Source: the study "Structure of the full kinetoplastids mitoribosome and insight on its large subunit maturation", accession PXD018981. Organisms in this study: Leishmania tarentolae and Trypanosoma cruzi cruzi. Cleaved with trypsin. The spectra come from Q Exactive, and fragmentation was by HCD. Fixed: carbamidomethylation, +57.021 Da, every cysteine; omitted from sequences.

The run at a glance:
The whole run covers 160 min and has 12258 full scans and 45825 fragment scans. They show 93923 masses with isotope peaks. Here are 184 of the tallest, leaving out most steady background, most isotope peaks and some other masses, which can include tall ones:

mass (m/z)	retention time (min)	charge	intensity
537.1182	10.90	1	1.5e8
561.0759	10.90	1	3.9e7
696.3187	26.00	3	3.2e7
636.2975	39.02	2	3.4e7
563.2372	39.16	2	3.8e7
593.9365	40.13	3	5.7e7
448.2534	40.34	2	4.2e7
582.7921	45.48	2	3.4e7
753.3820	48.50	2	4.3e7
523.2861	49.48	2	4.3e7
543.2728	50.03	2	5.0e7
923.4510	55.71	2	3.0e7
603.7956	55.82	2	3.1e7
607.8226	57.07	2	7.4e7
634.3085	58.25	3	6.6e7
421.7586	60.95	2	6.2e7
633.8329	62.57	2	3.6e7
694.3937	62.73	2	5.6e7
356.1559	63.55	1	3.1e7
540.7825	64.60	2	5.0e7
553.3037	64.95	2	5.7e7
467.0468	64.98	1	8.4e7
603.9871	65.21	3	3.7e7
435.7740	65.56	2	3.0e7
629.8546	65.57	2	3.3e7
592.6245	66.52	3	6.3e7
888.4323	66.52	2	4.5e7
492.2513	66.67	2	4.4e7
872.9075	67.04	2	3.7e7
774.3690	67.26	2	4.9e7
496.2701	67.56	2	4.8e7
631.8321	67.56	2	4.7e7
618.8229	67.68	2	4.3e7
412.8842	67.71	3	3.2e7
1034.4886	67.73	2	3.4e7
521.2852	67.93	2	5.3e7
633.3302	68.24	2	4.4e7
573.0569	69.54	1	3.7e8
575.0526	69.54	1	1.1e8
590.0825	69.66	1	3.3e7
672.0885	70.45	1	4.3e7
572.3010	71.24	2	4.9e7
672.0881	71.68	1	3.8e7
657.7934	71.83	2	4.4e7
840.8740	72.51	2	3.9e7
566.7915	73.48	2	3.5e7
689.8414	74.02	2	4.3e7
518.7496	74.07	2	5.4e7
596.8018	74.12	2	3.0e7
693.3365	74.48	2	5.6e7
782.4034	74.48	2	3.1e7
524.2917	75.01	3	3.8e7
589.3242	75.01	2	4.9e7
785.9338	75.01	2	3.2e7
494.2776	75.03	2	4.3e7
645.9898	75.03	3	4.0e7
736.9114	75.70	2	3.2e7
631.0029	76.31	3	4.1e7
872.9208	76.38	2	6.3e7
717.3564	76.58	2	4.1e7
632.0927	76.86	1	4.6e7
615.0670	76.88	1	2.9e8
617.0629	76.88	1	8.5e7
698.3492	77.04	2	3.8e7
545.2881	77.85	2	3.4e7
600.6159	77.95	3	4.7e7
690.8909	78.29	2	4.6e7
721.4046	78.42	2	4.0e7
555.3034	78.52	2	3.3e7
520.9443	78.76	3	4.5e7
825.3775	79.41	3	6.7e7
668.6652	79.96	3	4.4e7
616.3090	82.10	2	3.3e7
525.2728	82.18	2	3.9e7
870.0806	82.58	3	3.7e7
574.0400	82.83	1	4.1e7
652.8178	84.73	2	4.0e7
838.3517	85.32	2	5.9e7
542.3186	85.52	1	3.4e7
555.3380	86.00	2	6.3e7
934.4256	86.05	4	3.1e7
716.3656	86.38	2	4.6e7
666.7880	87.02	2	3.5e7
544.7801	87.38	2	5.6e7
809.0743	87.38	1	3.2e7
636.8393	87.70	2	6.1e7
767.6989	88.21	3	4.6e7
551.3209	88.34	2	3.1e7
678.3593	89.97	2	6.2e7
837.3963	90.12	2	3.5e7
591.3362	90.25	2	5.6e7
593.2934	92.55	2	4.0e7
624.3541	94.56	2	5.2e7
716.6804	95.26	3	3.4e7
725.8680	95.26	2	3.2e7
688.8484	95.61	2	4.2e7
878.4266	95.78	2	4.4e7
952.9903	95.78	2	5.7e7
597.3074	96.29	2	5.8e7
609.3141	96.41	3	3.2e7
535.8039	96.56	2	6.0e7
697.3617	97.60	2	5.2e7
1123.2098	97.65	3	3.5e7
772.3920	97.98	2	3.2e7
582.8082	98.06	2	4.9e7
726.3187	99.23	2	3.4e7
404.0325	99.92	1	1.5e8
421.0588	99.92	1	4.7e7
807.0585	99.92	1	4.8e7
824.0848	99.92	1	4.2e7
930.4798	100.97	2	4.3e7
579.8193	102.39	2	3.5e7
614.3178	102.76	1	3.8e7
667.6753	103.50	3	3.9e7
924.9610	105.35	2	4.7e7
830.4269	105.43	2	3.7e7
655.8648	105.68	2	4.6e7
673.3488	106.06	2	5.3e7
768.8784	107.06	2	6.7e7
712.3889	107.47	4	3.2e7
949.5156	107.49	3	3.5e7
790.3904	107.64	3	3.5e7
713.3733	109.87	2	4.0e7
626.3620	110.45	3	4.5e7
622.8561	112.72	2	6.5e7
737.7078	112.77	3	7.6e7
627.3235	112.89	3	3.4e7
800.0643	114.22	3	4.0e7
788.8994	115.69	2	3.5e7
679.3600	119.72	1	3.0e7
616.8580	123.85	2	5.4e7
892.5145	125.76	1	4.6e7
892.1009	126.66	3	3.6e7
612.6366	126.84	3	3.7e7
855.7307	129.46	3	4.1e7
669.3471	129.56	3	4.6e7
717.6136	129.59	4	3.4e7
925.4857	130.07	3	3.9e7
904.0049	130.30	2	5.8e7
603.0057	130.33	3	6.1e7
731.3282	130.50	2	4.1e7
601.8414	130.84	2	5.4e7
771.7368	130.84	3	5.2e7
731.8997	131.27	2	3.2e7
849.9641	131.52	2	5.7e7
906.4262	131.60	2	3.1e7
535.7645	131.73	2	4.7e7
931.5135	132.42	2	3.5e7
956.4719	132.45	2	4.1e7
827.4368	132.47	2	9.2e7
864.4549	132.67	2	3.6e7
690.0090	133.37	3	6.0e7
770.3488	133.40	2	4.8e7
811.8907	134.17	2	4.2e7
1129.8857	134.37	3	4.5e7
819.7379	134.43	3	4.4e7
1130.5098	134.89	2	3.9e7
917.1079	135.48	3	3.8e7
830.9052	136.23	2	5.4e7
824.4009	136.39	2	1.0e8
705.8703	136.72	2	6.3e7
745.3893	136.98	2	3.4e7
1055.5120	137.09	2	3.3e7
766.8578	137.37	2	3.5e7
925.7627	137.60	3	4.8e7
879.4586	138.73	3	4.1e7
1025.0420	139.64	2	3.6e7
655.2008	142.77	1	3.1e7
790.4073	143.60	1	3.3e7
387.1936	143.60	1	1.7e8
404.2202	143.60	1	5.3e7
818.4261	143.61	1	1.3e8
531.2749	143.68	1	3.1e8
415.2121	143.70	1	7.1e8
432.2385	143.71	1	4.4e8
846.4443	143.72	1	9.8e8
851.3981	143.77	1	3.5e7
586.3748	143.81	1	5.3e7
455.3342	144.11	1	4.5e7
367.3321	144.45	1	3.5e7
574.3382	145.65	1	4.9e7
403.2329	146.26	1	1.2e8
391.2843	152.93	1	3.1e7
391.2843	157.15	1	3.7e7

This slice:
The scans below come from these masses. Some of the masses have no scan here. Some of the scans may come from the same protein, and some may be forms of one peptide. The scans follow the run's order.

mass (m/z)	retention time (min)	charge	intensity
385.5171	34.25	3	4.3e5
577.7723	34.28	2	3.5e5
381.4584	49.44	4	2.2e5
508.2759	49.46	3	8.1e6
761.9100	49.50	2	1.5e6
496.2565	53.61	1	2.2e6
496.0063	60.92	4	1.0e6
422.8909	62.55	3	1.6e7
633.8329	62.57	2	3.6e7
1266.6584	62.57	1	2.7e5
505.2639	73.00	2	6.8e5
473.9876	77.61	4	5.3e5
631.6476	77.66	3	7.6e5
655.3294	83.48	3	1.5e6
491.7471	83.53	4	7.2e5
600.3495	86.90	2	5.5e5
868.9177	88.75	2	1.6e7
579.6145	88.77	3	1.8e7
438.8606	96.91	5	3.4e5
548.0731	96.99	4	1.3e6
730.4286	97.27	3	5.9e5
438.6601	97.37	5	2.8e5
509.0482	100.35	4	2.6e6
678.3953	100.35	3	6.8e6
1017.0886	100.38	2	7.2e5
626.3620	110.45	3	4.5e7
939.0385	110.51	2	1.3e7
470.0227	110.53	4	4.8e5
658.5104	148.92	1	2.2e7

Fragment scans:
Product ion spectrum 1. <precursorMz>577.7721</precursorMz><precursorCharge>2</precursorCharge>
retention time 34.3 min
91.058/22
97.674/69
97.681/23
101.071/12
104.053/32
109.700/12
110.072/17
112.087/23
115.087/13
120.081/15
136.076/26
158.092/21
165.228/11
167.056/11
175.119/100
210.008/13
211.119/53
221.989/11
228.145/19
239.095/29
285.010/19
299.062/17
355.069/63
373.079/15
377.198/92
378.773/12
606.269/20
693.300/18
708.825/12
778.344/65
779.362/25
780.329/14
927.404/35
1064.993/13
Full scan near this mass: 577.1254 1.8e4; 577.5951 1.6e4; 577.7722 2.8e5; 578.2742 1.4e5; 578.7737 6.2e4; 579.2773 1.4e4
Assignment: ARFSSGGDAMR
Match probability: 99%
Close rivals: none
Fragment annotation: 104.053: immonium M | 112.087: immonium R-NH3 | 120.081: immonium F | 158.092: y1-NH3 | 175.119: y1 | 211.119: b2-NH3 | 228.145: b2 | 377.198: y3 | 606.269: y6 | 693.300: y7 | 778.344: b8 | 780.329: y8 | 927.404: y9

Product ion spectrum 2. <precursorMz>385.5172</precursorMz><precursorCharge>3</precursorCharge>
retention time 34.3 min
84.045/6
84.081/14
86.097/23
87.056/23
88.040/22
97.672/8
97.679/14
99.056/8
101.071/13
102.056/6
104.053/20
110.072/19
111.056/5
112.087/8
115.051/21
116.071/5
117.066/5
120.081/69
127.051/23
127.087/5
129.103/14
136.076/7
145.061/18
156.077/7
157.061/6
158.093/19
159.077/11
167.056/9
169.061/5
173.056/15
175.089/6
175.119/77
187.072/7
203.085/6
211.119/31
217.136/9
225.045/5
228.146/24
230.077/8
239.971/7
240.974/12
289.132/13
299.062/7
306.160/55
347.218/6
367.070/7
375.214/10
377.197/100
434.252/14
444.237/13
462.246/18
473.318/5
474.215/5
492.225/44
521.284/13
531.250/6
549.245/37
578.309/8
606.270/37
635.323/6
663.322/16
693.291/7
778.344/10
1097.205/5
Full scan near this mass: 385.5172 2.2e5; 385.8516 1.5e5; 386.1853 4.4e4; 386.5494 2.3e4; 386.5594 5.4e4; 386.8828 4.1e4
Same neutral mass as scan 1, in a different charge state and at about the same time. The peaks in common include that scan's b2, b8, y1, y3 and y6.
Assignment: ARFSSGGDAMR
Match probability: 99%
Close rivals: none
Fragment annotation: 87.056: internal GG-CO | 88.040: immonium D | 104.053: immonium M | 112.087: immonium R-NH3 | 115.051: internal GG | 117.066: internal SG-CO | 120.081: immonium F | 127.051: internal SG-H2O | 145.061: internal SG | 158.093: y1-NH3 | 159.077: internal DA-CO | 173.056: internal GD | 175.089: internal AM-CO | 175.119: y1 | 187.072: internal DA | 203.085: internal AM | 211.119: b2-NH3 | 228.146: b2 | 230.077: internal GGD | 289.132: y2-NH3 | 306.160: y2 | 347.218: a3 | 375.214: b3 | 377.197: y3 | 434.252: a4 | 444.237: b4-H2O | 462.246: b4 | 474.215: y4-H2O | 492.225: y4 | 549.245: y5 | 606.270: y6 | 635.323: a7 | 663.322: b7 | 778.344: b8

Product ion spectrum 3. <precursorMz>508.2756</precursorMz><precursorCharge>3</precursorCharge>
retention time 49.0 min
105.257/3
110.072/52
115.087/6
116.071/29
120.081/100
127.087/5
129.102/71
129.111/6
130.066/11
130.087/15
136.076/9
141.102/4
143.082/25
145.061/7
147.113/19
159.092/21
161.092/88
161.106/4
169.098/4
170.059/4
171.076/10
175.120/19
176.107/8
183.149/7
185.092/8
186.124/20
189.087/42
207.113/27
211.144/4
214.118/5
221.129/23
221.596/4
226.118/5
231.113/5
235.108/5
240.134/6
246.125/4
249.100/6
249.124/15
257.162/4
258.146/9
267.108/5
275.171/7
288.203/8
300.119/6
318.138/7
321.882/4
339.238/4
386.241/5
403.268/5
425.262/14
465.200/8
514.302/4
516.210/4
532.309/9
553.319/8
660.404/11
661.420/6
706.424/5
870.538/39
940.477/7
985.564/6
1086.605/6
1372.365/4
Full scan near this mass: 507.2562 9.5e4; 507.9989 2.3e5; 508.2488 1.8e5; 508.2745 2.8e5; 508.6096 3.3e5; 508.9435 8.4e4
Assignment: TSFTTDPLKEKQK
Match probability: 99%
Close rivals: none
Fragment annotation: 120.081: immonium F | 129.102: y1-H2O | 130.087: y1-NH3 | 147.113: y1 | 161.092: a2 | 171.076: b2-H2O | 183.149: internal PL-CO | 189.087: b2 | 207.113: internal SF-CO | 211.144: internal PL | 221.129: internal FT-CO | 231.113: internal FT-H2O | 235.108: internal SF | 249.124: internal FT | 257.162: y2-H2O | 258.146: y2-NH3 | 275.171: y2 | 339.238: internal PLK | 386.241: y3-NH3 | 403.268: y3 | 465.200: internal FTTD | 514.302: y4-H2O | 532.309: y4 | 660.404: y5 | 870.538: y7 | 985.564: y8 | 1086.605: y9

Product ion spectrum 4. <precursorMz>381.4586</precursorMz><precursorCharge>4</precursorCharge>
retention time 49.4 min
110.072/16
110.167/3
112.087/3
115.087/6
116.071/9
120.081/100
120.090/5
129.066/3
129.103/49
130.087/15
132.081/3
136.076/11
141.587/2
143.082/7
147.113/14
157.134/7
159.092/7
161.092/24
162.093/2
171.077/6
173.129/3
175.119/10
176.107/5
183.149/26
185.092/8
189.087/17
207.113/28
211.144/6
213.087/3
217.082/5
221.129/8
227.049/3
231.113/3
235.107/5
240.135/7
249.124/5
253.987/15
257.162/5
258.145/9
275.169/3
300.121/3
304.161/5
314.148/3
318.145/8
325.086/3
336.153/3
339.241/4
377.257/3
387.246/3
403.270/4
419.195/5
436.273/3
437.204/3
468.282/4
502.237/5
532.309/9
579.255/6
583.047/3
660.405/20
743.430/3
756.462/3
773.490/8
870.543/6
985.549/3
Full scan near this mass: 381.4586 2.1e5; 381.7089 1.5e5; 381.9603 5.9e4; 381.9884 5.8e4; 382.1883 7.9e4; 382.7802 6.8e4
Same neutral mass as scan 3, in a different charge state and at about the same time. The peaks in common include that scan's b2, y1, y2, y3, y4, y5 and y7.
Assignment: TSFTTDPLKEKQK
Match probability: 99%
Close rivals: none
Fragment annotation: 120.081: immonium F | 129.103: y1-H2O | 130.087: y1-NH3 | 147.113: y1 | 161.092: a2 | 171.077: b2-H2O | 183.149: internal PL-CO | 185.092: internal DP-CO | 189.087: b2 | 207.113: internal SF-CO | 211.144: internal PL | 213.087: internal DP | 217.082: internal TD | 221.129: internal FT-CO | 231.113: internal FT-H2O | 235.107: internal SF | 249.124: internal FT | 257.162: y2-H2O | 258.145: y2-NH3 | 275.169: y2 | 318.145: b3-H2O | 336.153: b3 | 339.241: internal PLK | 387.246: y6 2+ | 403.270: y3 | 419.195: b4-H2O | 437.204: b4 | 468.282: internal PLKE | 532.309: y4 | 660.405: y5 | 756.462: y6-NH3 | 773.490: y6 | 870.543: y7

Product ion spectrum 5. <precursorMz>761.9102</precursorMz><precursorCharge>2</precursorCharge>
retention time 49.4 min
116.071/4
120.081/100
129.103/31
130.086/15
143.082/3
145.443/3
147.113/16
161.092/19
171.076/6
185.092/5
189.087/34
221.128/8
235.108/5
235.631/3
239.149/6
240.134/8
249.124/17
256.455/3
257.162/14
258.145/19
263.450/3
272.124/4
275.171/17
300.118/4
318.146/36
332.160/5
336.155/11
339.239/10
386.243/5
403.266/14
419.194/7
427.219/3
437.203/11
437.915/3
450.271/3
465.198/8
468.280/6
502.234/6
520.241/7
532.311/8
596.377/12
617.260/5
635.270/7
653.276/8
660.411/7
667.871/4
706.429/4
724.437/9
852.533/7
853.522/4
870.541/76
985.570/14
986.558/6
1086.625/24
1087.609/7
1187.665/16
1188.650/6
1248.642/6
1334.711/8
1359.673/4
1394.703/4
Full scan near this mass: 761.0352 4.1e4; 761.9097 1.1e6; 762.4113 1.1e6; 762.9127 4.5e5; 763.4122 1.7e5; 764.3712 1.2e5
Same neutral mass as scan 4, at another charge and at about the same time. Shared peaks include that scan's b3, b4, y1, y2, y3, y4, y5 and y7.
Assignment: TSFTTDPLKEKQK
Match probability: 99%
Close rivals: none
Fragment annotation: 120.081: immonium F | 129.103: y1-H2O | 130.086: y1-NH3 | 147.113: y1 | 161.092: a2 | 171.076: b2-H2O | 189.087: b2 | 221.128: internal FT-CO | 235.108: internal SF | 249.124: internal FT | 257.162: y2-H2O | 258.145: y2-NH3 | 275.171: y2 | 318.146: b3-H2O | 336.155: b3 | 339.239: internal PLK | 386.243: y3-NH3 | 403.266: y3 | 419.194: b4-H2O | 427.219: internal TDPL | 437.203: b4 | 465.198: internal FTTD | 468.280: internal PLKE | 520.241: b5-H2O | 532.311: y4 | 596.377: internal PLKEK | 635.270: b6-H2O | 653.276: b6 | 660.411: y5 | 667.871: y11 2+ | 724.437: internal PLKEKQ | 852.533: y7-H2O | 853.522: y7-NH3 | 870.541: y7 | 985.570: y8 | 1086.625: y9 | 1187.665: y10 | 1248.642: b11 | 1359.673: b12-NH3

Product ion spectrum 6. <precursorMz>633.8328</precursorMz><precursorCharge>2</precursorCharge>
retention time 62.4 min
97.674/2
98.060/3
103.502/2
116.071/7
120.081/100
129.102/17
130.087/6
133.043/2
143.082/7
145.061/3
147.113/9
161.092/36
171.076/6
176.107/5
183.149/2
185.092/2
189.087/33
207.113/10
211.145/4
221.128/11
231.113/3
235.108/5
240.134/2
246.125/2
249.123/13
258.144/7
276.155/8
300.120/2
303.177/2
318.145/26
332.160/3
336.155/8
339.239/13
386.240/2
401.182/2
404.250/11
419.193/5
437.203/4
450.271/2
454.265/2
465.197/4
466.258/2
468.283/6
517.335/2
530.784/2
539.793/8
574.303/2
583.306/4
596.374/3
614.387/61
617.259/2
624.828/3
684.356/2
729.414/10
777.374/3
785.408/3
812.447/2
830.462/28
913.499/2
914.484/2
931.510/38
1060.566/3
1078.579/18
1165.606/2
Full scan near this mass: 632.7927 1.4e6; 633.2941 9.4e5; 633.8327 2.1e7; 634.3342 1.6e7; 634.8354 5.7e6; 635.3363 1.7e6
Against scan 3, the neutral mass is about 256.15 Da lighter. The peaks in common include scan 3's b2 and y1. Moved by the same mass: that scan's y4 to 276.155 (y2 here), y5 to 404.250 (y3 here), y7 to 614.387 (y5 here), y8 to 729.414 (y6 here), y9 to 830.462 (y7 here).
Assignment: TSFTTDPLKEK
Match probability: 99%
Close rivals: none
Fragment annotation: 120.081: immonium F | 129.102: y1-H2O | 130.087: y1-NH3 | 147.113: y1 | 161.092: a2 | 171.076: b2-H2O | 183.149: internal PL-CO | 189.087: b2 | 207.113: internal SF-CO | 211.145: internal PL | 221.128: internal FT-CO | 231.113: internal FT-H2O | 235.108: internal SF | 249.123: internal FT | 258.144: y2-H2O | 276.155: y2 | 318.145: b3-H2O | 336.155: b3 | 339.239: internal PLK | 386.240: y3-H2O | 404.250: y3 | 419.193: b4-H2O | 437.203: b4 | 454.265: internal DPLK | 465.197: internal FTTD | 466.258: y8 2+ | 468.283: internal PLKE | 517.335: y4 | 530.784: y9-H2O 2+ | 539.793: y9 2+ | 574.303: y10-H2O 2+ | 583.306: y10 2+ | 596.374: y5-H2O | 614.387: y5 | 624.828: parent-H2O 2+ | 729.414: y6 | 812.447: y7-H2O | 830.462: y7 | 913.499: y8-H2O | 914.484: y8-NH3 | 931.510: y8 | 1060.566: y9-H2O | 1078.579: y9 | 1165.606: y10

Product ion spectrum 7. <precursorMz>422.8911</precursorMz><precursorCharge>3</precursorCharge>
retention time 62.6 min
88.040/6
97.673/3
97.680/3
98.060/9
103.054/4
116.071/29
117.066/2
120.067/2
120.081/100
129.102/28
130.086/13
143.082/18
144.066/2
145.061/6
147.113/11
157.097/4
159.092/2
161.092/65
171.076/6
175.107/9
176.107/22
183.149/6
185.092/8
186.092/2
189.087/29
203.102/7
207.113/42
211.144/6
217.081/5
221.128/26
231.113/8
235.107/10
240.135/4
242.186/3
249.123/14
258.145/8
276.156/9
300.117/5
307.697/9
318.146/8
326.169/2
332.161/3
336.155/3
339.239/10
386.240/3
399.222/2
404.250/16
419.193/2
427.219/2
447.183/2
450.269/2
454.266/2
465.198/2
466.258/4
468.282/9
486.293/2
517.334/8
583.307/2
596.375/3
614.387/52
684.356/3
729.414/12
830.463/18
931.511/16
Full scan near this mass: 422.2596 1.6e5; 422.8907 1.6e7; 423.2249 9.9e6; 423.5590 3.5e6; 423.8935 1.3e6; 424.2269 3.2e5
The same neutral mass as scan 6, at another charge and at about the same time. The peaks in common include that scan's y3, y4, y5, y6, y7, y8, y8 2+ and y10 2+.
Assignment: TSFTTDPLKEK
Match probability: 99%
Close rivals: none
Fragment annotation: 88.040: immonium D | 120.081: immonium F | 129.102: y1-H2O | 130.086: y1-NH3 | 147.113: y1 | 161.092: a2 | 171.076: b2-H2O | 175.107: internal TT-CO | 183.149: internal PL-CO | 185.092: internal TT-H2O | 189.087: b2 | 203.102: internal TT | 207.113: internal SF-CO | 211.144: internal PL | 217.081: internal TD | 221.128: internal FT-CO | 231.113: internal FT-H2O | 235.107: internal SF | 242.186: internal LK | 249.123: internal FT | 258.145: y2-H2O | 276.156: y2 | 307.697: y5 2+ | 318.146: b3-H2O | 326.169: internal DPL | 336.155: b3 | 339.239: internal PLK | 386.240: y3-H2O | 404.250: y3 | 419.193: b4-H2O | 427.219: internal TDPL | 454.266: internal DPLK | 465.198: internal FTTD | 466.258: y8 2+ | 468.282: internal PLKE | 517.334: y4 | 583.307: y10 2+ | 596.375: y5-H2O | 614.387: y5 | 729.414: y6 | 830.463: y7 | 931.511: y8

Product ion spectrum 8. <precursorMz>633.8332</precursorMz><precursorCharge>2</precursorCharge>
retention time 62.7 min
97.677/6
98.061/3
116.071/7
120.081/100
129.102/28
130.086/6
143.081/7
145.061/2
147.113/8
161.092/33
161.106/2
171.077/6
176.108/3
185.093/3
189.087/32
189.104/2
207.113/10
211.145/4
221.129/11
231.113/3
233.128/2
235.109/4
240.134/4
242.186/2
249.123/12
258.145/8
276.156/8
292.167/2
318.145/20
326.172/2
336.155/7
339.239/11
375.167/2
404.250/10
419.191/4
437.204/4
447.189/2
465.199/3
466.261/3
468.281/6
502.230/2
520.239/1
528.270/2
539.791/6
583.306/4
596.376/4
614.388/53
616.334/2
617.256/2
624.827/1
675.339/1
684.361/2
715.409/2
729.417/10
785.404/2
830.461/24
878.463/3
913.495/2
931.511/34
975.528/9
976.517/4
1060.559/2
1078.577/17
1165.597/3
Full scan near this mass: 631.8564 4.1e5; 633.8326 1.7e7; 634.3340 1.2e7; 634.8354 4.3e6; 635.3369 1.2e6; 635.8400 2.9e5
Same neutral mass as scan 7, at another charge and at about the same time. Recurring here: scan 7's y2, y3, y5, y6, y7, y8, y8 2+ and y10 2+.
Assignment: TSFTTDPLKEK
Match probability: 99%
Close rivals: none
Fragment annotation: 120.081: immonium F | 129.102: y1-H2O | 130.086: y1-NH3 | 147.113: y1 | 161.092: a2 | 171.077: b2-H2O | 189.087: b2 | 207.113: internal SF-CO | 211.145: internal PL | 221.129: internal FT-CO | 231.113: internal FT-H2O | 235.109: internal SF | 242.186: internal LK | 249.123: internal FT | 258.145: y2-H2O | 276.156: y2 | 318.145: b3-H2O | 326.172: internal DPL | 336.155: b3 | 339.239: internal PLK | 404.250: y3 | 419.191: b4-H2O | 437.204: b4 | 465.199: internal FTTD | 466.261: y8 2+ | 468.281: internal PLKE | 520.239: b5-H2O | 539.791: y9 2+ | 583.306: y10 2+ | 596.376: y5-H2O | 614.388: y5 | 624.827: parent-H2O 2+ | 729.417: y6 | 830.461: y7 | 913.495: y8-H2O | 931.511: y8 | 1060.559: y9-H2O | 1078.577: y9

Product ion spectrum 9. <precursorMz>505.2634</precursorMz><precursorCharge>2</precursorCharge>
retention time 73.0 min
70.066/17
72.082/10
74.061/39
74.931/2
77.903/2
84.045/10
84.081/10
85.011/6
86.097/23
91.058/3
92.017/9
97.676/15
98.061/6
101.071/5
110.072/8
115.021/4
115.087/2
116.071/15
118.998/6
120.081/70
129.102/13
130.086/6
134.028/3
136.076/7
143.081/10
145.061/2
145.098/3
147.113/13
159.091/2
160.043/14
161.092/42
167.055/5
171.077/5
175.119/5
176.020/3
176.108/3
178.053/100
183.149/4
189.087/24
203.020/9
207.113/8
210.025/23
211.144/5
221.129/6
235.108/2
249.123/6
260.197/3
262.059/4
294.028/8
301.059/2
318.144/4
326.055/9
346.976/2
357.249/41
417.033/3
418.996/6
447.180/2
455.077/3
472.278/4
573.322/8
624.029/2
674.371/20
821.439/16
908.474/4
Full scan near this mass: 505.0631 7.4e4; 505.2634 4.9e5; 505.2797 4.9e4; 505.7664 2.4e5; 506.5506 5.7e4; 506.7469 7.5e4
Against scan 6, this peptide measures about 257.14 Da lighter. Shared peaks include scan 6's b2 and y1. Shifted by that mass: that scan's y4 to 260.197 (y2 here), y5 to 357.249 (y3 here), y6 to 472.278 (y4 here), y7 to 573.322 (y5 here), y8 to 674.371 (y6 here).
Assignment: TSFTTDPLK
Match probability: 99%
Close rivals: none
Fragment annotation: 70.066: immonium P | 74.061: a1 | 84.081: immonium K-NH3 | 86.097: immonium L/I | 120.081: immonium F | 129.102: y1-H2O | 130.086: y1-NH3 | 147.113: y1 | 161.092: a2 | 171.077: b2-H2O | 183.149: internal PL-CO | 189.087: b2 | 207.113: internal SF-CO | 211.144: internal PL | 221.129: internal FT-CO | 235.108: internal SF | 249.123: internal FT | 260.197: y2 | 318.144: b3-H2O | 357.249: y3 | 472.278: y4 | 573.322: y5 | 674.371: y6 | 821.439: y7 | 908.474: y8

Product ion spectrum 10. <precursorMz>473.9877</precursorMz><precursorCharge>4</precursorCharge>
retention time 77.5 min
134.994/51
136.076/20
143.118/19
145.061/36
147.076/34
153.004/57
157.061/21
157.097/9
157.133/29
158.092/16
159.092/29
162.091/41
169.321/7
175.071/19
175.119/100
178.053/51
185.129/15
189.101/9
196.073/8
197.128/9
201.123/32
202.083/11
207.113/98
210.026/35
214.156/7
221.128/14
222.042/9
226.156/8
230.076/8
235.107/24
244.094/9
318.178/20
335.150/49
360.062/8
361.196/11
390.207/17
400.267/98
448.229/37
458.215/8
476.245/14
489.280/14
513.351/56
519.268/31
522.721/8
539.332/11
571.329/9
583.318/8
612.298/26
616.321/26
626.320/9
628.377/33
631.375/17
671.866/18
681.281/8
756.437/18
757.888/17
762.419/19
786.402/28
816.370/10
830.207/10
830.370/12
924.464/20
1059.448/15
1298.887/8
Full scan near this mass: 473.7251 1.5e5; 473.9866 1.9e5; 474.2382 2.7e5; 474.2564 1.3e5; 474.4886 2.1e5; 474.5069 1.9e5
Assignment: FSSGGDAMREVQDIPKR
Match probability: 99%
Close rivals: none
Fragment annotation: 158.092: y1-NH3 | 175.119: y1 | 202.083: internal SGG | 207.113: a2 | 230.076: internal GGD | 235.107: b2 | 244.094: internal GDA | 400.267: y3 | 513.351: y4 | 628.377: y5 | 671.866: y11 2+ | 756.437: y6 | 757.888: y13 2+ | 786.402: y14 2+

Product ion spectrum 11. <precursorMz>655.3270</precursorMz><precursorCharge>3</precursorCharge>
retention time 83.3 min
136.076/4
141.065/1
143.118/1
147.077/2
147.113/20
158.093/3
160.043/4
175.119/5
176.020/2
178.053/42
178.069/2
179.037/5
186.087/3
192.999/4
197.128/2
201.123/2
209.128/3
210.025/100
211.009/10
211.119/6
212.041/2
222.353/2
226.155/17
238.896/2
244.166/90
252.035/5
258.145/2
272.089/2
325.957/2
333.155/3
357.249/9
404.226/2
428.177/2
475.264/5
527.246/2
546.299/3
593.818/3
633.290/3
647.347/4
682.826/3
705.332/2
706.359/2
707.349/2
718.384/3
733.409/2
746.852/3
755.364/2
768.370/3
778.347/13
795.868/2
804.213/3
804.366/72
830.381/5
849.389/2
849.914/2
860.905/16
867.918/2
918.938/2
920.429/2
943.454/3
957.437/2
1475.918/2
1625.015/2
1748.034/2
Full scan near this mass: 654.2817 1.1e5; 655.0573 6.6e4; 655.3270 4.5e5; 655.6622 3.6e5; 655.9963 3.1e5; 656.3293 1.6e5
Assignment: ARFSSGGDAMREVQDIPK
Match probability: 90%
Close rivals: none
Fragment annotation: 147.113: y1 | 211.119: b2-NH3 | 226.155: y2-H2O | 244.166: y2 | 357.249: y3 | 593.818: y10 2+ | 633.290: b12 2+ | 682.826: b13 2+ | 746.852: b14 2+ | 778.347: b8 | 804.366: b15 2+ | 849.389: b9 | 860.905: b16 2+
Apparently also in the isolation window: NAFQGPVDGASSDATAAAASR/3 at m/z 655.31, with 175.119: y1 | 186.087: b2 | 333.155: b3 | 404.226: y4 | 475.264: y5 | 546.299: y6 | 647.347: y7 | 718.384: y8 | 957.437: b10

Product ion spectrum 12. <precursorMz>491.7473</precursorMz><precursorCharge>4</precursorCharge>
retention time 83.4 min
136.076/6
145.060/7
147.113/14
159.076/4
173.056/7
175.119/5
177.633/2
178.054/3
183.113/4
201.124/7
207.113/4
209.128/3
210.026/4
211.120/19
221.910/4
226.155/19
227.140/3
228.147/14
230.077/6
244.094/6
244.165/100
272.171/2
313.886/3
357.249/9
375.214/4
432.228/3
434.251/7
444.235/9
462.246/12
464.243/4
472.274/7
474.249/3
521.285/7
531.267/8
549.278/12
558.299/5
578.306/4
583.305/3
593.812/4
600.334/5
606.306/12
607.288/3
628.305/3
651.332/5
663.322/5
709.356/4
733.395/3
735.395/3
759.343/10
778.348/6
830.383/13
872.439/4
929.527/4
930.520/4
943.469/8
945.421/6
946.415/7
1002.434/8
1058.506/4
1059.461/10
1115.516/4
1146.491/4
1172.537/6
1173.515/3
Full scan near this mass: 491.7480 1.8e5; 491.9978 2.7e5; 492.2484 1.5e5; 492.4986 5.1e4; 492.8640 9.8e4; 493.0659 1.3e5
The same neutral mass as scan 11, at another charge and at about the same time. The peaks in common include scan 11's b8, y1, y2, y3 and y10 2+.
Assignment: ARFSSGGDAMREVQDIPK
Match probability: 99%
Close rivals: none
Fragment annotation: 145.060: internal SG | 147.113: y1 | 173.056: internal GD | 211.120: b2-NH3 | 226.155: y2-H2O | 227.140: y2-NH3 | 228.147: b2 | 230.077: internal GGD | 244.094: internal QD | 244.165: y2 | 357.249: y3 | 375.214: b3 | 434.251: a4 | 444.235: b4-H2O | 462.246: b4 | 472.274: y4 | 521.285: a5 | 531.267: b5-H2O | 549.278: b5 | 558.299: y9 2+ | 583.305: y5-NH3 | 593.812: y10 2+ | 600.334: y5 | 651.332: y11 2+ | 663.322: b7 | 778.348: b8

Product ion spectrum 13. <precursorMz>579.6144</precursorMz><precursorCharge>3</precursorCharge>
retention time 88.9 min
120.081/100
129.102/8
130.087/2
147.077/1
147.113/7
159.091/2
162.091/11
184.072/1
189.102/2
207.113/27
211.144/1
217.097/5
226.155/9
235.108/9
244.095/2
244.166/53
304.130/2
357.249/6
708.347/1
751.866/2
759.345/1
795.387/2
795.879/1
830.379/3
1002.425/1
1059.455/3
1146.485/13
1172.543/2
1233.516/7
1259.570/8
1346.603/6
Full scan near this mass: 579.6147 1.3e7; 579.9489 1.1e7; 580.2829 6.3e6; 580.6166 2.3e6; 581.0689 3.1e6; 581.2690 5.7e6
Relative to scan 10, the neutral mass is about 156.10 Da lighter. Shared peaks include that scan's b2. Moved by the same mass, divided by the ion's charge: that scan's y3 to 244.166 (y2 here), y4 to 357.249 (y3 here), y14 2+ to 708.347 (y13 2+ here).
Assignment: FSSGGDAMREVQDIPK
Match probability: 90%
Close rivals: none
Fragment annotation: 120.081: immonium F | 129.102: y1-H2O | 130.087: y1-NH3 | 147.113: y1 | 207.113: a2 | 211.144: internal IP | 217.097: b2-H2O | 226.155: y2-H2O | 235.108: b2 | 244.095: internal QD | 244.166: y2 | 304.130: b3-H2O | 357.249: y3 | 708.347: y13 2+ | 751.866: y14 2+ | 795.387: y15 2+

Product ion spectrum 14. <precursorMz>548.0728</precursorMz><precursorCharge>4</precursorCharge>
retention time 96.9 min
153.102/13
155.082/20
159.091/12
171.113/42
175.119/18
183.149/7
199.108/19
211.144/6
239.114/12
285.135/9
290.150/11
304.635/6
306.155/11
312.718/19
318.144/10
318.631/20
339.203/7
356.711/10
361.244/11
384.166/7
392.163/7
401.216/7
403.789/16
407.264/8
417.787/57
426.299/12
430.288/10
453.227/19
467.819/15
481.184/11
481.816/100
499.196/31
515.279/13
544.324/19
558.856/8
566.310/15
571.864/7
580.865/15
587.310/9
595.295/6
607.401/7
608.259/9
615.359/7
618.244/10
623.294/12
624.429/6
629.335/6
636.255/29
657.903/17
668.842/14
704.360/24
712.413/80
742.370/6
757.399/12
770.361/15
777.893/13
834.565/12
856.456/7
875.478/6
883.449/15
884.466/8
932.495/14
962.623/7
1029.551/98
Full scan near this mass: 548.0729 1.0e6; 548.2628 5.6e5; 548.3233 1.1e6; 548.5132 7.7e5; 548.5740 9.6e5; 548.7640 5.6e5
Assignment: RRVIVPIQPTPGYPAHFIK
Match probability: 99%
Close rivals: none
Fragment annotation: 155.082: internal PG | 171.113: internal PT-CO | 183.149: internal PI-CO | 199.108: internal PT | 211.144: internal PI | 285.135: internal HF | 306.155: internal PAH | 312.718: b5 2+ | 318.144: internal PGY | 339.203: internal PIQ | 356.711: y6 2+ | 361.244: b6 2+ | 407.264: y3 | 417.787: b7 2+ | 453.227: internal PAHF | 481.816: b8 2+ | 515.279: y9 2+ | 544.324: y4 | 566.310: internal PAHFI | 571.864: b10-H2O 2+ | 580.865: b10 2+ | 607.401: b5-NH3 | 615.359: y5 | 623.294: internal PGYPAH | 624.429: b5 | 657.903: b12 2+ | 712.413: y6 | 834.565: b7 | 875.478: y7 | 932.495: y8 | 962.623: b8 | 1029.551: y9

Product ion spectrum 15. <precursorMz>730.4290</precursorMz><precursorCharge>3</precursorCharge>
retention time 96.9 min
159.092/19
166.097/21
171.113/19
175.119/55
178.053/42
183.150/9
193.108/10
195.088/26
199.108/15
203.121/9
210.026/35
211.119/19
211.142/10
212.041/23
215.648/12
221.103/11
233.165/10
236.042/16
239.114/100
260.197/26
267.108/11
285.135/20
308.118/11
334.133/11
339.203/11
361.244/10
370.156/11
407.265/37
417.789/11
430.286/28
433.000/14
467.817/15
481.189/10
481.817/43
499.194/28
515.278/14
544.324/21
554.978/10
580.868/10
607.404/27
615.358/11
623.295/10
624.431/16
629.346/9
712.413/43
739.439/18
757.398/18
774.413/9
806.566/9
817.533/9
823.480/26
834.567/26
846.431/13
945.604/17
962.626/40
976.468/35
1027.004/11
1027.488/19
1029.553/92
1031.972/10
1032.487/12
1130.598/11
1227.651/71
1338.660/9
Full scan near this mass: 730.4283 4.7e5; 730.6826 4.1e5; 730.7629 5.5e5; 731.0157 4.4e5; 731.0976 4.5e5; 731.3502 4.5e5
Same neutral mass as scan 14, in a different charge state and at about the same time. The peaks in common include scan 14's b8 2+, b10 2+, y3, y4, y5, y6, y9 and y9 2+.
Assignment: RRVIVPIQPTPGYPAHFIK
Match probability: 99%
Close rivals: none
Fragment annotation: 171.113: internal PT-CO | 183.150: internal PI-CO | 199.108: internal PT | 211.142: internal PI | 260.197: y2 | 285.135: internal HF | 339.203: internal PIQ | 361.244: b6 2+ | 407.265: y3 | 417.789: b7 2+ | 481.817: b8 2+ | 515.278: y9 2+ | 544.324: y4 | 580.868: b10 2+ | 607.404: b5-NH3 | 615.358: y5 | 623.295: internal PGYPAH | 624.431: b5 | 712.413: y6 | 739.439: b13 2+ | 817.533: b7-NH3 | 823.480: b15 2+ | 834.567: b7 | 945.604: b8-NH3 | 962.626: b8 | 1029.553: y9 | 1130.598: y10 | 1227.651: y11

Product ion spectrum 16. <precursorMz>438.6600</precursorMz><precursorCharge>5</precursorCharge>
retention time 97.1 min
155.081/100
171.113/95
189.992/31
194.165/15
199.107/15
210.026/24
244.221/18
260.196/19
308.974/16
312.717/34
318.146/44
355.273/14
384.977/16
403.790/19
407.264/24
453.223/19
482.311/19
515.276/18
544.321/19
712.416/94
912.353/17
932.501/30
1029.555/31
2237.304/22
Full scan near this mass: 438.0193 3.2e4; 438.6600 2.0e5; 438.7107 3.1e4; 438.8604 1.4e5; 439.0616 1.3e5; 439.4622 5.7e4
The same neutral mass as scan 14, in a different charge state and at about the same time. Shared peaks include that scan's b5 2+, y3, y4, y6, y8, y9 and y9 2+.
Assignment: RRVIVPIQPTPGYPAHFIK
Match probability: 90%
Close rivals: none
Fragment annotation: 260.196: y2 | 312.717: b5 2+ | 318.146: internal PGY | 407.264: y3 | 453.223: internal PAHF | 515.276: y9 2+ | 544.321: y4 | 712.416: y6 | 932.501: y8 | 1029.555: y9

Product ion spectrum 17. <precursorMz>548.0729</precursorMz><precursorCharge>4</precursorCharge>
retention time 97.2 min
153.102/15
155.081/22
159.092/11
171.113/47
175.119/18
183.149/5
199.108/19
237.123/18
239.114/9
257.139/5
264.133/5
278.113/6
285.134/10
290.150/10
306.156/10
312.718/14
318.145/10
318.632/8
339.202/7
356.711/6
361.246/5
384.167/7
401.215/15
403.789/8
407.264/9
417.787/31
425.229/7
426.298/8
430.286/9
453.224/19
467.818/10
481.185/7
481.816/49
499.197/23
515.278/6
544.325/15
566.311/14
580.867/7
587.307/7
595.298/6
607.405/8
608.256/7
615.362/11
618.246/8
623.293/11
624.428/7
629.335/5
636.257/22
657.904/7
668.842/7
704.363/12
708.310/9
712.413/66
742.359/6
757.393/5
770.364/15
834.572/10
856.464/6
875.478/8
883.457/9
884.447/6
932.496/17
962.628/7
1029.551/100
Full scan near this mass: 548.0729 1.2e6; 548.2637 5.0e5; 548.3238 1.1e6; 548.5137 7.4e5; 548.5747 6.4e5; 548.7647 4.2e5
Same precursor as scan 14 and at about the same time. Shared peaks include that scan's y4, y5, y6, y6 2+, y7, y8, y9 and y9 2+.
Assignment: RRVIVPIQPTPGYPAHFIK
Match probability: 99%
Close rivals: none
Fragment annotation: 155.081: internal PG | 171.113: internal PT-CO | 199.108: internal PT | 257.139: internal HF-CO | 285.134: internal HF | 306.156: internal PAH | 312.718: b5 2+ | 318.145: internal PGY | 339.202: internal PIQ | 356.711: y6 2+ | 361.246: b6 2+ | 407.264: y3 | 417.787: b7 2+ | 453.224: internal PAHF | 481.816: b8 2+ | 515.278: y9 2+ | 544.325: y4 | 566.311: internal PAHFI | 580.867: b10 2+ | 607.405: b5-NH3 | 615.362: y5 | 623.293: internal PGYPAH | 624.428: b5 | 657.904: b12 2+ | 712.413: y6 | 834.572: b7 | 875.478: y7 | 932.496: y8 | 962.628: b8 | 1029.551: y9

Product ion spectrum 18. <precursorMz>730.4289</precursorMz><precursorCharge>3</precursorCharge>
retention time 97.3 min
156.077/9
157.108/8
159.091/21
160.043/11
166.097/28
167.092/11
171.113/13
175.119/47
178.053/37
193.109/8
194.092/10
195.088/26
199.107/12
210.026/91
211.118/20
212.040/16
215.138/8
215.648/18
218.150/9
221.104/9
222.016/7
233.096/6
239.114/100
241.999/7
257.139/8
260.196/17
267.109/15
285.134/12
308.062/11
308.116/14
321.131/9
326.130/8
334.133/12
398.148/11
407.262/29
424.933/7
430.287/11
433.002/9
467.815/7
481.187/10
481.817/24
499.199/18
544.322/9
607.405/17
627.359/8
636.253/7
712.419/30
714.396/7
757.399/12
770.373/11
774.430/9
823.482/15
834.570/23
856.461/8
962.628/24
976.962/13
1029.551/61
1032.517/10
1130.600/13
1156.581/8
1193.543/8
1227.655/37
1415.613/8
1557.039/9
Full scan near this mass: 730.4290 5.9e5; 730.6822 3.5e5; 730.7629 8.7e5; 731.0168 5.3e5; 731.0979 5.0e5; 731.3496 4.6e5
The same precursor as scan 15 and at about the same time. The peaks in common include scan 15's b15 2+, y2, y3, y4, y6, y9, y10 and y11.
Assignment: RRVIVPIQPTPGYPAHFIK
Match probability: 99%
Close rivals: none
Fragment annotation: 157.108: b2 2+ | 260.196: y2 | 407.262: y3 | 481.817: b8 2+ | 544.322: y4 | 607.405: b5-NH3 | 712.419: y6 | 774.430: y14-H2O 2+ | 823.482: b15 2+ | 834.570: b7 | 962.628: b8 | 1029.551: y9 | 1130.600: y10 | 1227.655: y11

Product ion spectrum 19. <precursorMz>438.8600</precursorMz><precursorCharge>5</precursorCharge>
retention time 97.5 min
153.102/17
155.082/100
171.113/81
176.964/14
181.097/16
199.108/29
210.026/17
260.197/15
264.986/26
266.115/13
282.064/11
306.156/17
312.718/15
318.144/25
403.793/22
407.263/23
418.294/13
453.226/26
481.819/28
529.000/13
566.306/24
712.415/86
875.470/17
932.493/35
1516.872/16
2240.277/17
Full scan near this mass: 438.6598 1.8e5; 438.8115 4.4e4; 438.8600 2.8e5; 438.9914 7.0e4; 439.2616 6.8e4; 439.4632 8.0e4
Assignment: RRVIVPIQPTPGYPAHFIK at M+1
Match probability: 90%
Close rivals: none
Fragment annotation: 260.197: y2 | 306.156: internal PAH | 312.718: b5 2+ | 318.144: internal PGY | 407.263: y3 | 453.226: internal PAHF | 481.819: b8 2+ | 566.306: internal PAHFI | 712.415: y6 | 875.470: y7 | 932.493: y8

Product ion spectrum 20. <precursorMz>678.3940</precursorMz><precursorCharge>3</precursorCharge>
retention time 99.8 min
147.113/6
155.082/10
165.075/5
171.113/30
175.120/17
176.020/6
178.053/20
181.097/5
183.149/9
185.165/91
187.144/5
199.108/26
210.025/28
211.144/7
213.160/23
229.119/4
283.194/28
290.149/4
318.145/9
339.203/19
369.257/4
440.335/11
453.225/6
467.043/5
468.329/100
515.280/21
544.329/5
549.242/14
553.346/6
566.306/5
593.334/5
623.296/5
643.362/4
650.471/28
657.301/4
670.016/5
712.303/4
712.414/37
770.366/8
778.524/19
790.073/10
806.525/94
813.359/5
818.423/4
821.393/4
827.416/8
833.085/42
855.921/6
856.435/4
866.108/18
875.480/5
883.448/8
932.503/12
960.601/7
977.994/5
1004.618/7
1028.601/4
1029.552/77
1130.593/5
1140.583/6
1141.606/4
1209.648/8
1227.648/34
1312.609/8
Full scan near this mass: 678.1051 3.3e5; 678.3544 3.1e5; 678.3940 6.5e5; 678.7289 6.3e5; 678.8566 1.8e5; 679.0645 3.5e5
Compared with scan 14, the neutral mass is about 156.10 Da lighter. Shared peaks include scan 14's y4, y6, y7, y8, y9 and y9 2+. Shifted by that mass, divided by the ion's charge: that scan's b5 to 468.329 (b4 here), b6 2+ to 283.194 (b5 2+ here), b8 to 806.525 (b7 here).
Assignment: RVIVPIQPTPGYPAHFIK
Match probability: 99%
Close rivals: none
Fragment annotation: 147.113: y1 | 155.082: internal PG | 171.113: internal PT-CO | 181.097: internal PT-H2O | 183.149: internal PI-CO | 185.165: internal VI-CO | 199.108: internal PT | 211.144: internal PI | 213.160: internal VI | 283.194: b5 2+ | 318.145: internal PGY | 339.203: internal PIQ | 369.257: b3 | 440.335: a4 | 453.225: internal PAHF | 468.329: b4 | 515.280: y9 2+ | 544.329: y4 | 566.306: internal PAHFI | 593.334: y16 3+ | 623.296: internal PGYPAH | 712.414: y6 | 806.525: b7 | 875.480: y7 | 932.503: y8 | 1004.618: b9 | 1029.552: y9 | 1130.593: y10 | 1209.648: y11-H2O | 1227.648: y11

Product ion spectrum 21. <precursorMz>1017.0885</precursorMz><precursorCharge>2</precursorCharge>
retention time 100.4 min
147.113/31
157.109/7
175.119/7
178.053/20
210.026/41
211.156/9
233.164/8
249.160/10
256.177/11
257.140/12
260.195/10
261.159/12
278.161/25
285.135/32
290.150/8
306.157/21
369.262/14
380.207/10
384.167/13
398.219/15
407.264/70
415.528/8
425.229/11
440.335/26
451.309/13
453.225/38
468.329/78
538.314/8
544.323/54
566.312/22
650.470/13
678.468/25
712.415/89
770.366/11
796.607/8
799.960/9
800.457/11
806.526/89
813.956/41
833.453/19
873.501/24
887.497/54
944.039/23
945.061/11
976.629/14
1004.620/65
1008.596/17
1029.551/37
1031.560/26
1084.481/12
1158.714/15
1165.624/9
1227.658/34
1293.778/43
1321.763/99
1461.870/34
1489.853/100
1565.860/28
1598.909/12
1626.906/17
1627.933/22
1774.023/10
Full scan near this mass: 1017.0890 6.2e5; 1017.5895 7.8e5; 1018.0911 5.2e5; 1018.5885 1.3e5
The same neutral mass as scan 20, at another charge. Recurring here: scan 20's b4, b7, b9, y1, y4, y6, y9 and y11.
Assignment: RVIVPIQPTPGYPAHFIK
Match probability: 99%
Close rivals: none
Fragment annotation: 147.113: y1 | 233.164: internal FI-CO | 256.177: b2 | 257.140: internal HF-CO | 260.195: y2 | 261.159: internal FI | 285.135: internal HF | 306.157: internal PAH | 369.262: b3 | 398.219: internal HFI | 407.264: y3 | 440.335: a4 | 451.309: b4-NH3 | 453.225: internal PAHF | 468.329: b4 | 544.323: y4 | 566.312: internal PAHFI | 650.470: a6 | 678.468: b6 | 712.415: y6 | 806.526: b7 | 813.956: b15 2+ | 887.497: b16 2+ | 944.039: b17 2+ | 976.629: a9 | 1004.620: b9 | 1029.551: y9 | 1158.714: b11 | 1227.658: y11 | 1321.763: b12 | 1489.853: b14 | 1565.860: y14 | 1598.909: a15 | 1626.906: b15

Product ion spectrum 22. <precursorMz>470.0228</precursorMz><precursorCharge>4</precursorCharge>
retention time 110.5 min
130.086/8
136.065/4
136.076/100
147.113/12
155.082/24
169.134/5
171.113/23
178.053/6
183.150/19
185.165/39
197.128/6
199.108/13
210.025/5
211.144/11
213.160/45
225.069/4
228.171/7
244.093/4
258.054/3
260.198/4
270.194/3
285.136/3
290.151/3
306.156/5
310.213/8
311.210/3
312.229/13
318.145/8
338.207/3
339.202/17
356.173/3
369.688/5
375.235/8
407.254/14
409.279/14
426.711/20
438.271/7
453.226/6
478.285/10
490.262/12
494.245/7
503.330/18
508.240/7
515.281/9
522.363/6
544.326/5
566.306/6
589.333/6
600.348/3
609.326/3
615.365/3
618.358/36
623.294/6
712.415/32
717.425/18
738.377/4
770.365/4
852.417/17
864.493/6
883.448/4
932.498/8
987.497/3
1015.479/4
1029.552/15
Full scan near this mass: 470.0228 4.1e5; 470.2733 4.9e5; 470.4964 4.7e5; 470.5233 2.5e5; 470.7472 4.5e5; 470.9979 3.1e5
Against scan 20, this peptide measures about 156.10 Da lighter. Shared peaks include that scan's y1, y4, y6, y8, y9 and y9 2+. Moved by the same mass: that scan's b3 to 213.160 (b2 here), b4 to 312.229 (b3 here).
Assignment: VIVPIQPTPGYPAHFIK
Match probability: 99%
Close rivals: none
Fragment annotation: 130.086: y1-NH3 | 136.076: immonium Y | 147.113: y1 | 155.082: internal PG | 169.134: internal VP-CO | 171.113: internal PT-CO | 183.150: internal PI-CO | 185.165: a2 | 197.128: internal VP | 199.108: internal PT | 211.144: internal PI | 213.160: b2 | 260.198: y2 | 285.136: internal HF | 306.156: internal PAH | 310.213: internal IVP | 312.229: b3 | 318.145: internal PGY | 339.202: internal PIQ | 356.173: internal AHF | 409.279: b4 | 438.271: internal VPIQ | 453.226: internal PAHF | 490.262: y13 3+ | 515.281: y9 2+ | 522.363: b5 | 544.326: y4 | 566.306: internal PAHFI | 615.365: y5 | 623.294: internal PGYPAH | 712.415: y6 | 932.498: y8 | 1029.552: y9

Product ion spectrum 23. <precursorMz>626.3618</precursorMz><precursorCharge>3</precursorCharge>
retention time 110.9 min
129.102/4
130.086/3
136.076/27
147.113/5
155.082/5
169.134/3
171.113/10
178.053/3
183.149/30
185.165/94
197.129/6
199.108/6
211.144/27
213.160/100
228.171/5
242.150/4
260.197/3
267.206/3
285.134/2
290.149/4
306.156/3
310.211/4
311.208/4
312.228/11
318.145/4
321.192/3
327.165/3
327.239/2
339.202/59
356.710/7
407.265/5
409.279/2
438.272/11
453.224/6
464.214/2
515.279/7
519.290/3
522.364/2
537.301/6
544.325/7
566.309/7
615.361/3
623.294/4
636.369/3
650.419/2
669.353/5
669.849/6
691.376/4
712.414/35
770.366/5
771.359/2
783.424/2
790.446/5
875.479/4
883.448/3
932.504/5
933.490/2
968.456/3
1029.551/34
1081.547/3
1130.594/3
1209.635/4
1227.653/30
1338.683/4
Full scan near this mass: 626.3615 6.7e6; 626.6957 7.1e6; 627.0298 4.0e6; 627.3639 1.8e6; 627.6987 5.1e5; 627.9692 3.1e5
Same neutral mass as scan 22, in a different charge state and at about the same time. Shared peaks include scan 22's y1, y2, y4, y5, y6, y8, y9 and y9 2+.
Assignment: VIVPIQPTPGYPAHFIK
Match probability: 99%
Close rivals: none
Fragment annotation: 129.102: y1-H2O | 130.086: y1-NH3 | 136.076: immonium Y | 147.113: y1 | 155.082: internal PG | 169.134: internal VP-CO | 171.113: internal PT-CO | 183.149: internal PI-CO | 185.165: a2 | 197.129: internal VP | 199.108: internal PT | 211.144: internal PI | 213.160: b2 | 242.150: internal IQ | 260.197: y2 | 285.134: internal HF | 306.156: internal PAH | 310.211: internal IVP | 312.228: b3 | 318.145: internal PGY | 327.165: internal QPT | 339.202: internal PIQ | 356.710: y6 2+ | 407.265: y3 | 409.279: b4 | 438.272: internal VPIQ | 453.224: internal PAHF | 515.279: y9 2+ | 522.364: b5 | 537.301: internal PIQPT | 544.325: y4 | 566.309: internal PAHFI | 615.361: y5 | 623.294: internal PGYPAH | 650.419: b6 | 669.353: y12-H2O 2+ | 669.849: y12-NH3 2+ | 712.414: y6 | 783.424: y14 2+ | 875.479: y7 | 932.504: y8 | 1029.551: y9 | 1130.594: y10 | 1209.635: y11-H2O | 1227.653: y11 | 1338.683: y12-NH3

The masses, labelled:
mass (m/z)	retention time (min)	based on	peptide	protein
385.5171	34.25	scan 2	ARFSSGGDAMR	Uncharacterized protein (A0A640K950)
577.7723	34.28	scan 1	ARFSSGGDAMR	Uncharacterized protein (A0A640K950)
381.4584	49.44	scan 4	TSFTTDPLKEKQK	Uncharacterized protein (A0A640K950)
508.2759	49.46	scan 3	TSFTTDPLKEKQK	Uncharacterized protein (A0A640K950)
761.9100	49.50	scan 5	TSFTTDPLKEKQK	Uncharacterized protein (A0A640K950)
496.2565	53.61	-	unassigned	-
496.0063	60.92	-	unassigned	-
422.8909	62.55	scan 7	TSFTTDPLKEK	Uncharacterized protein (A0A640K950)
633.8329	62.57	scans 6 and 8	TSFTTDPLKEK	Uncharacterized protein (A0A640K950)
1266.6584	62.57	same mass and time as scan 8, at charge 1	TSFTTDPLKEK	Uncharacterized protein (A0A640K950)
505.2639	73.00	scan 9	TSFTTDPLK	Uncharacterized protein (A0A640K950)
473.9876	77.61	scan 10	FSSGGDAMREVQDIPKR	Uncharacterized protein (A0A640K950)
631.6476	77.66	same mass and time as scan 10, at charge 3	FSSGGDAMREVQDIPKR	Uncharacterized protein (A0A640K950)
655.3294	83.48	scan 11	ARFSSGGDAMREVQDIPK	Uncharacterized protein (A0A640K950)
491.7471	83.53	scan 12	ARFSSGGDAMREVQDIPK	Uncharacterized protein (A0A640K950)
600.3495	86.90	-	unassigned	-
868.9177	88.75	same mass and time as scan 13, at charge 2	FSSGGDAMREVQDIPK	Uncharacterized protein (A0A640K950)
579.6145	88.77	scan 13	FSSGGDAMREVQDIPK	Uncharacterized protein (A0A640K950)
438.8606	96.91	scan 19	RRVIVPIQPTPGYPAHFIK at M+1	Uncharacterized protein (A0A640K950)
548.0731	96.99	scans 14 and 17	RRVIVPIQPTPGYPAHFIK	Uncharacterized protein (A0A640K950)
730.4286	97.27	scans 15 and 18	RRVIVPIQPTPGYPAHFIK	Uncharacterized protein (A0A640K950)
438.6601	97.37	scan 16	RRVIVPIQPTPGYPAHFIK	Uncharacterized protein (A0A640K950)
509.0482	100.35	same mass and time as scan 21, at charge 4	RVIVPIQPTPGYPAHFIK	Uncharacterized protein (A0A640K950)
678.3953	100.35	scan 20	RVIVPIQPTPGYPAHFIK	Uncharacterized protein (A0A640K950)
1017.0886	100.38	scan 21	RVIVPIQPTPGYPAHFIK	Uncharacterized protein (A0A640K950)
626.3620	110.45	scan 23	VIVPIQPTPGYPAHFIK	Uncharacterized protein (A0A640K950)
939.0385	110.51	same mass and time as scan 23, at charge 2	VIVPIQPTPGYPAHFIK	Uncharacterized protein (A0A640K950)
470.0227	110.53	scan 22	VIVPIQPTPGYPAHFIK	Uncharacterized protein (A0A640K950)
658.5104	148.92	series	likely a PEG-type polymer or detergent, in a series 44.026 Da apart in neutral mass	-

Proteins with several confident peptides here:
- Scans 1, 2, 3, 4, 5, 6, 7, 8, 9, 10, 11, 12, 13, 14, 15, 16, 17, 18, 19, 20, 21, 22 and 23: 10 peptides of Uncharacterized protein (LtaPh_0302100, A0A640K950). These scans cover residues 196-246 of its 486 residues.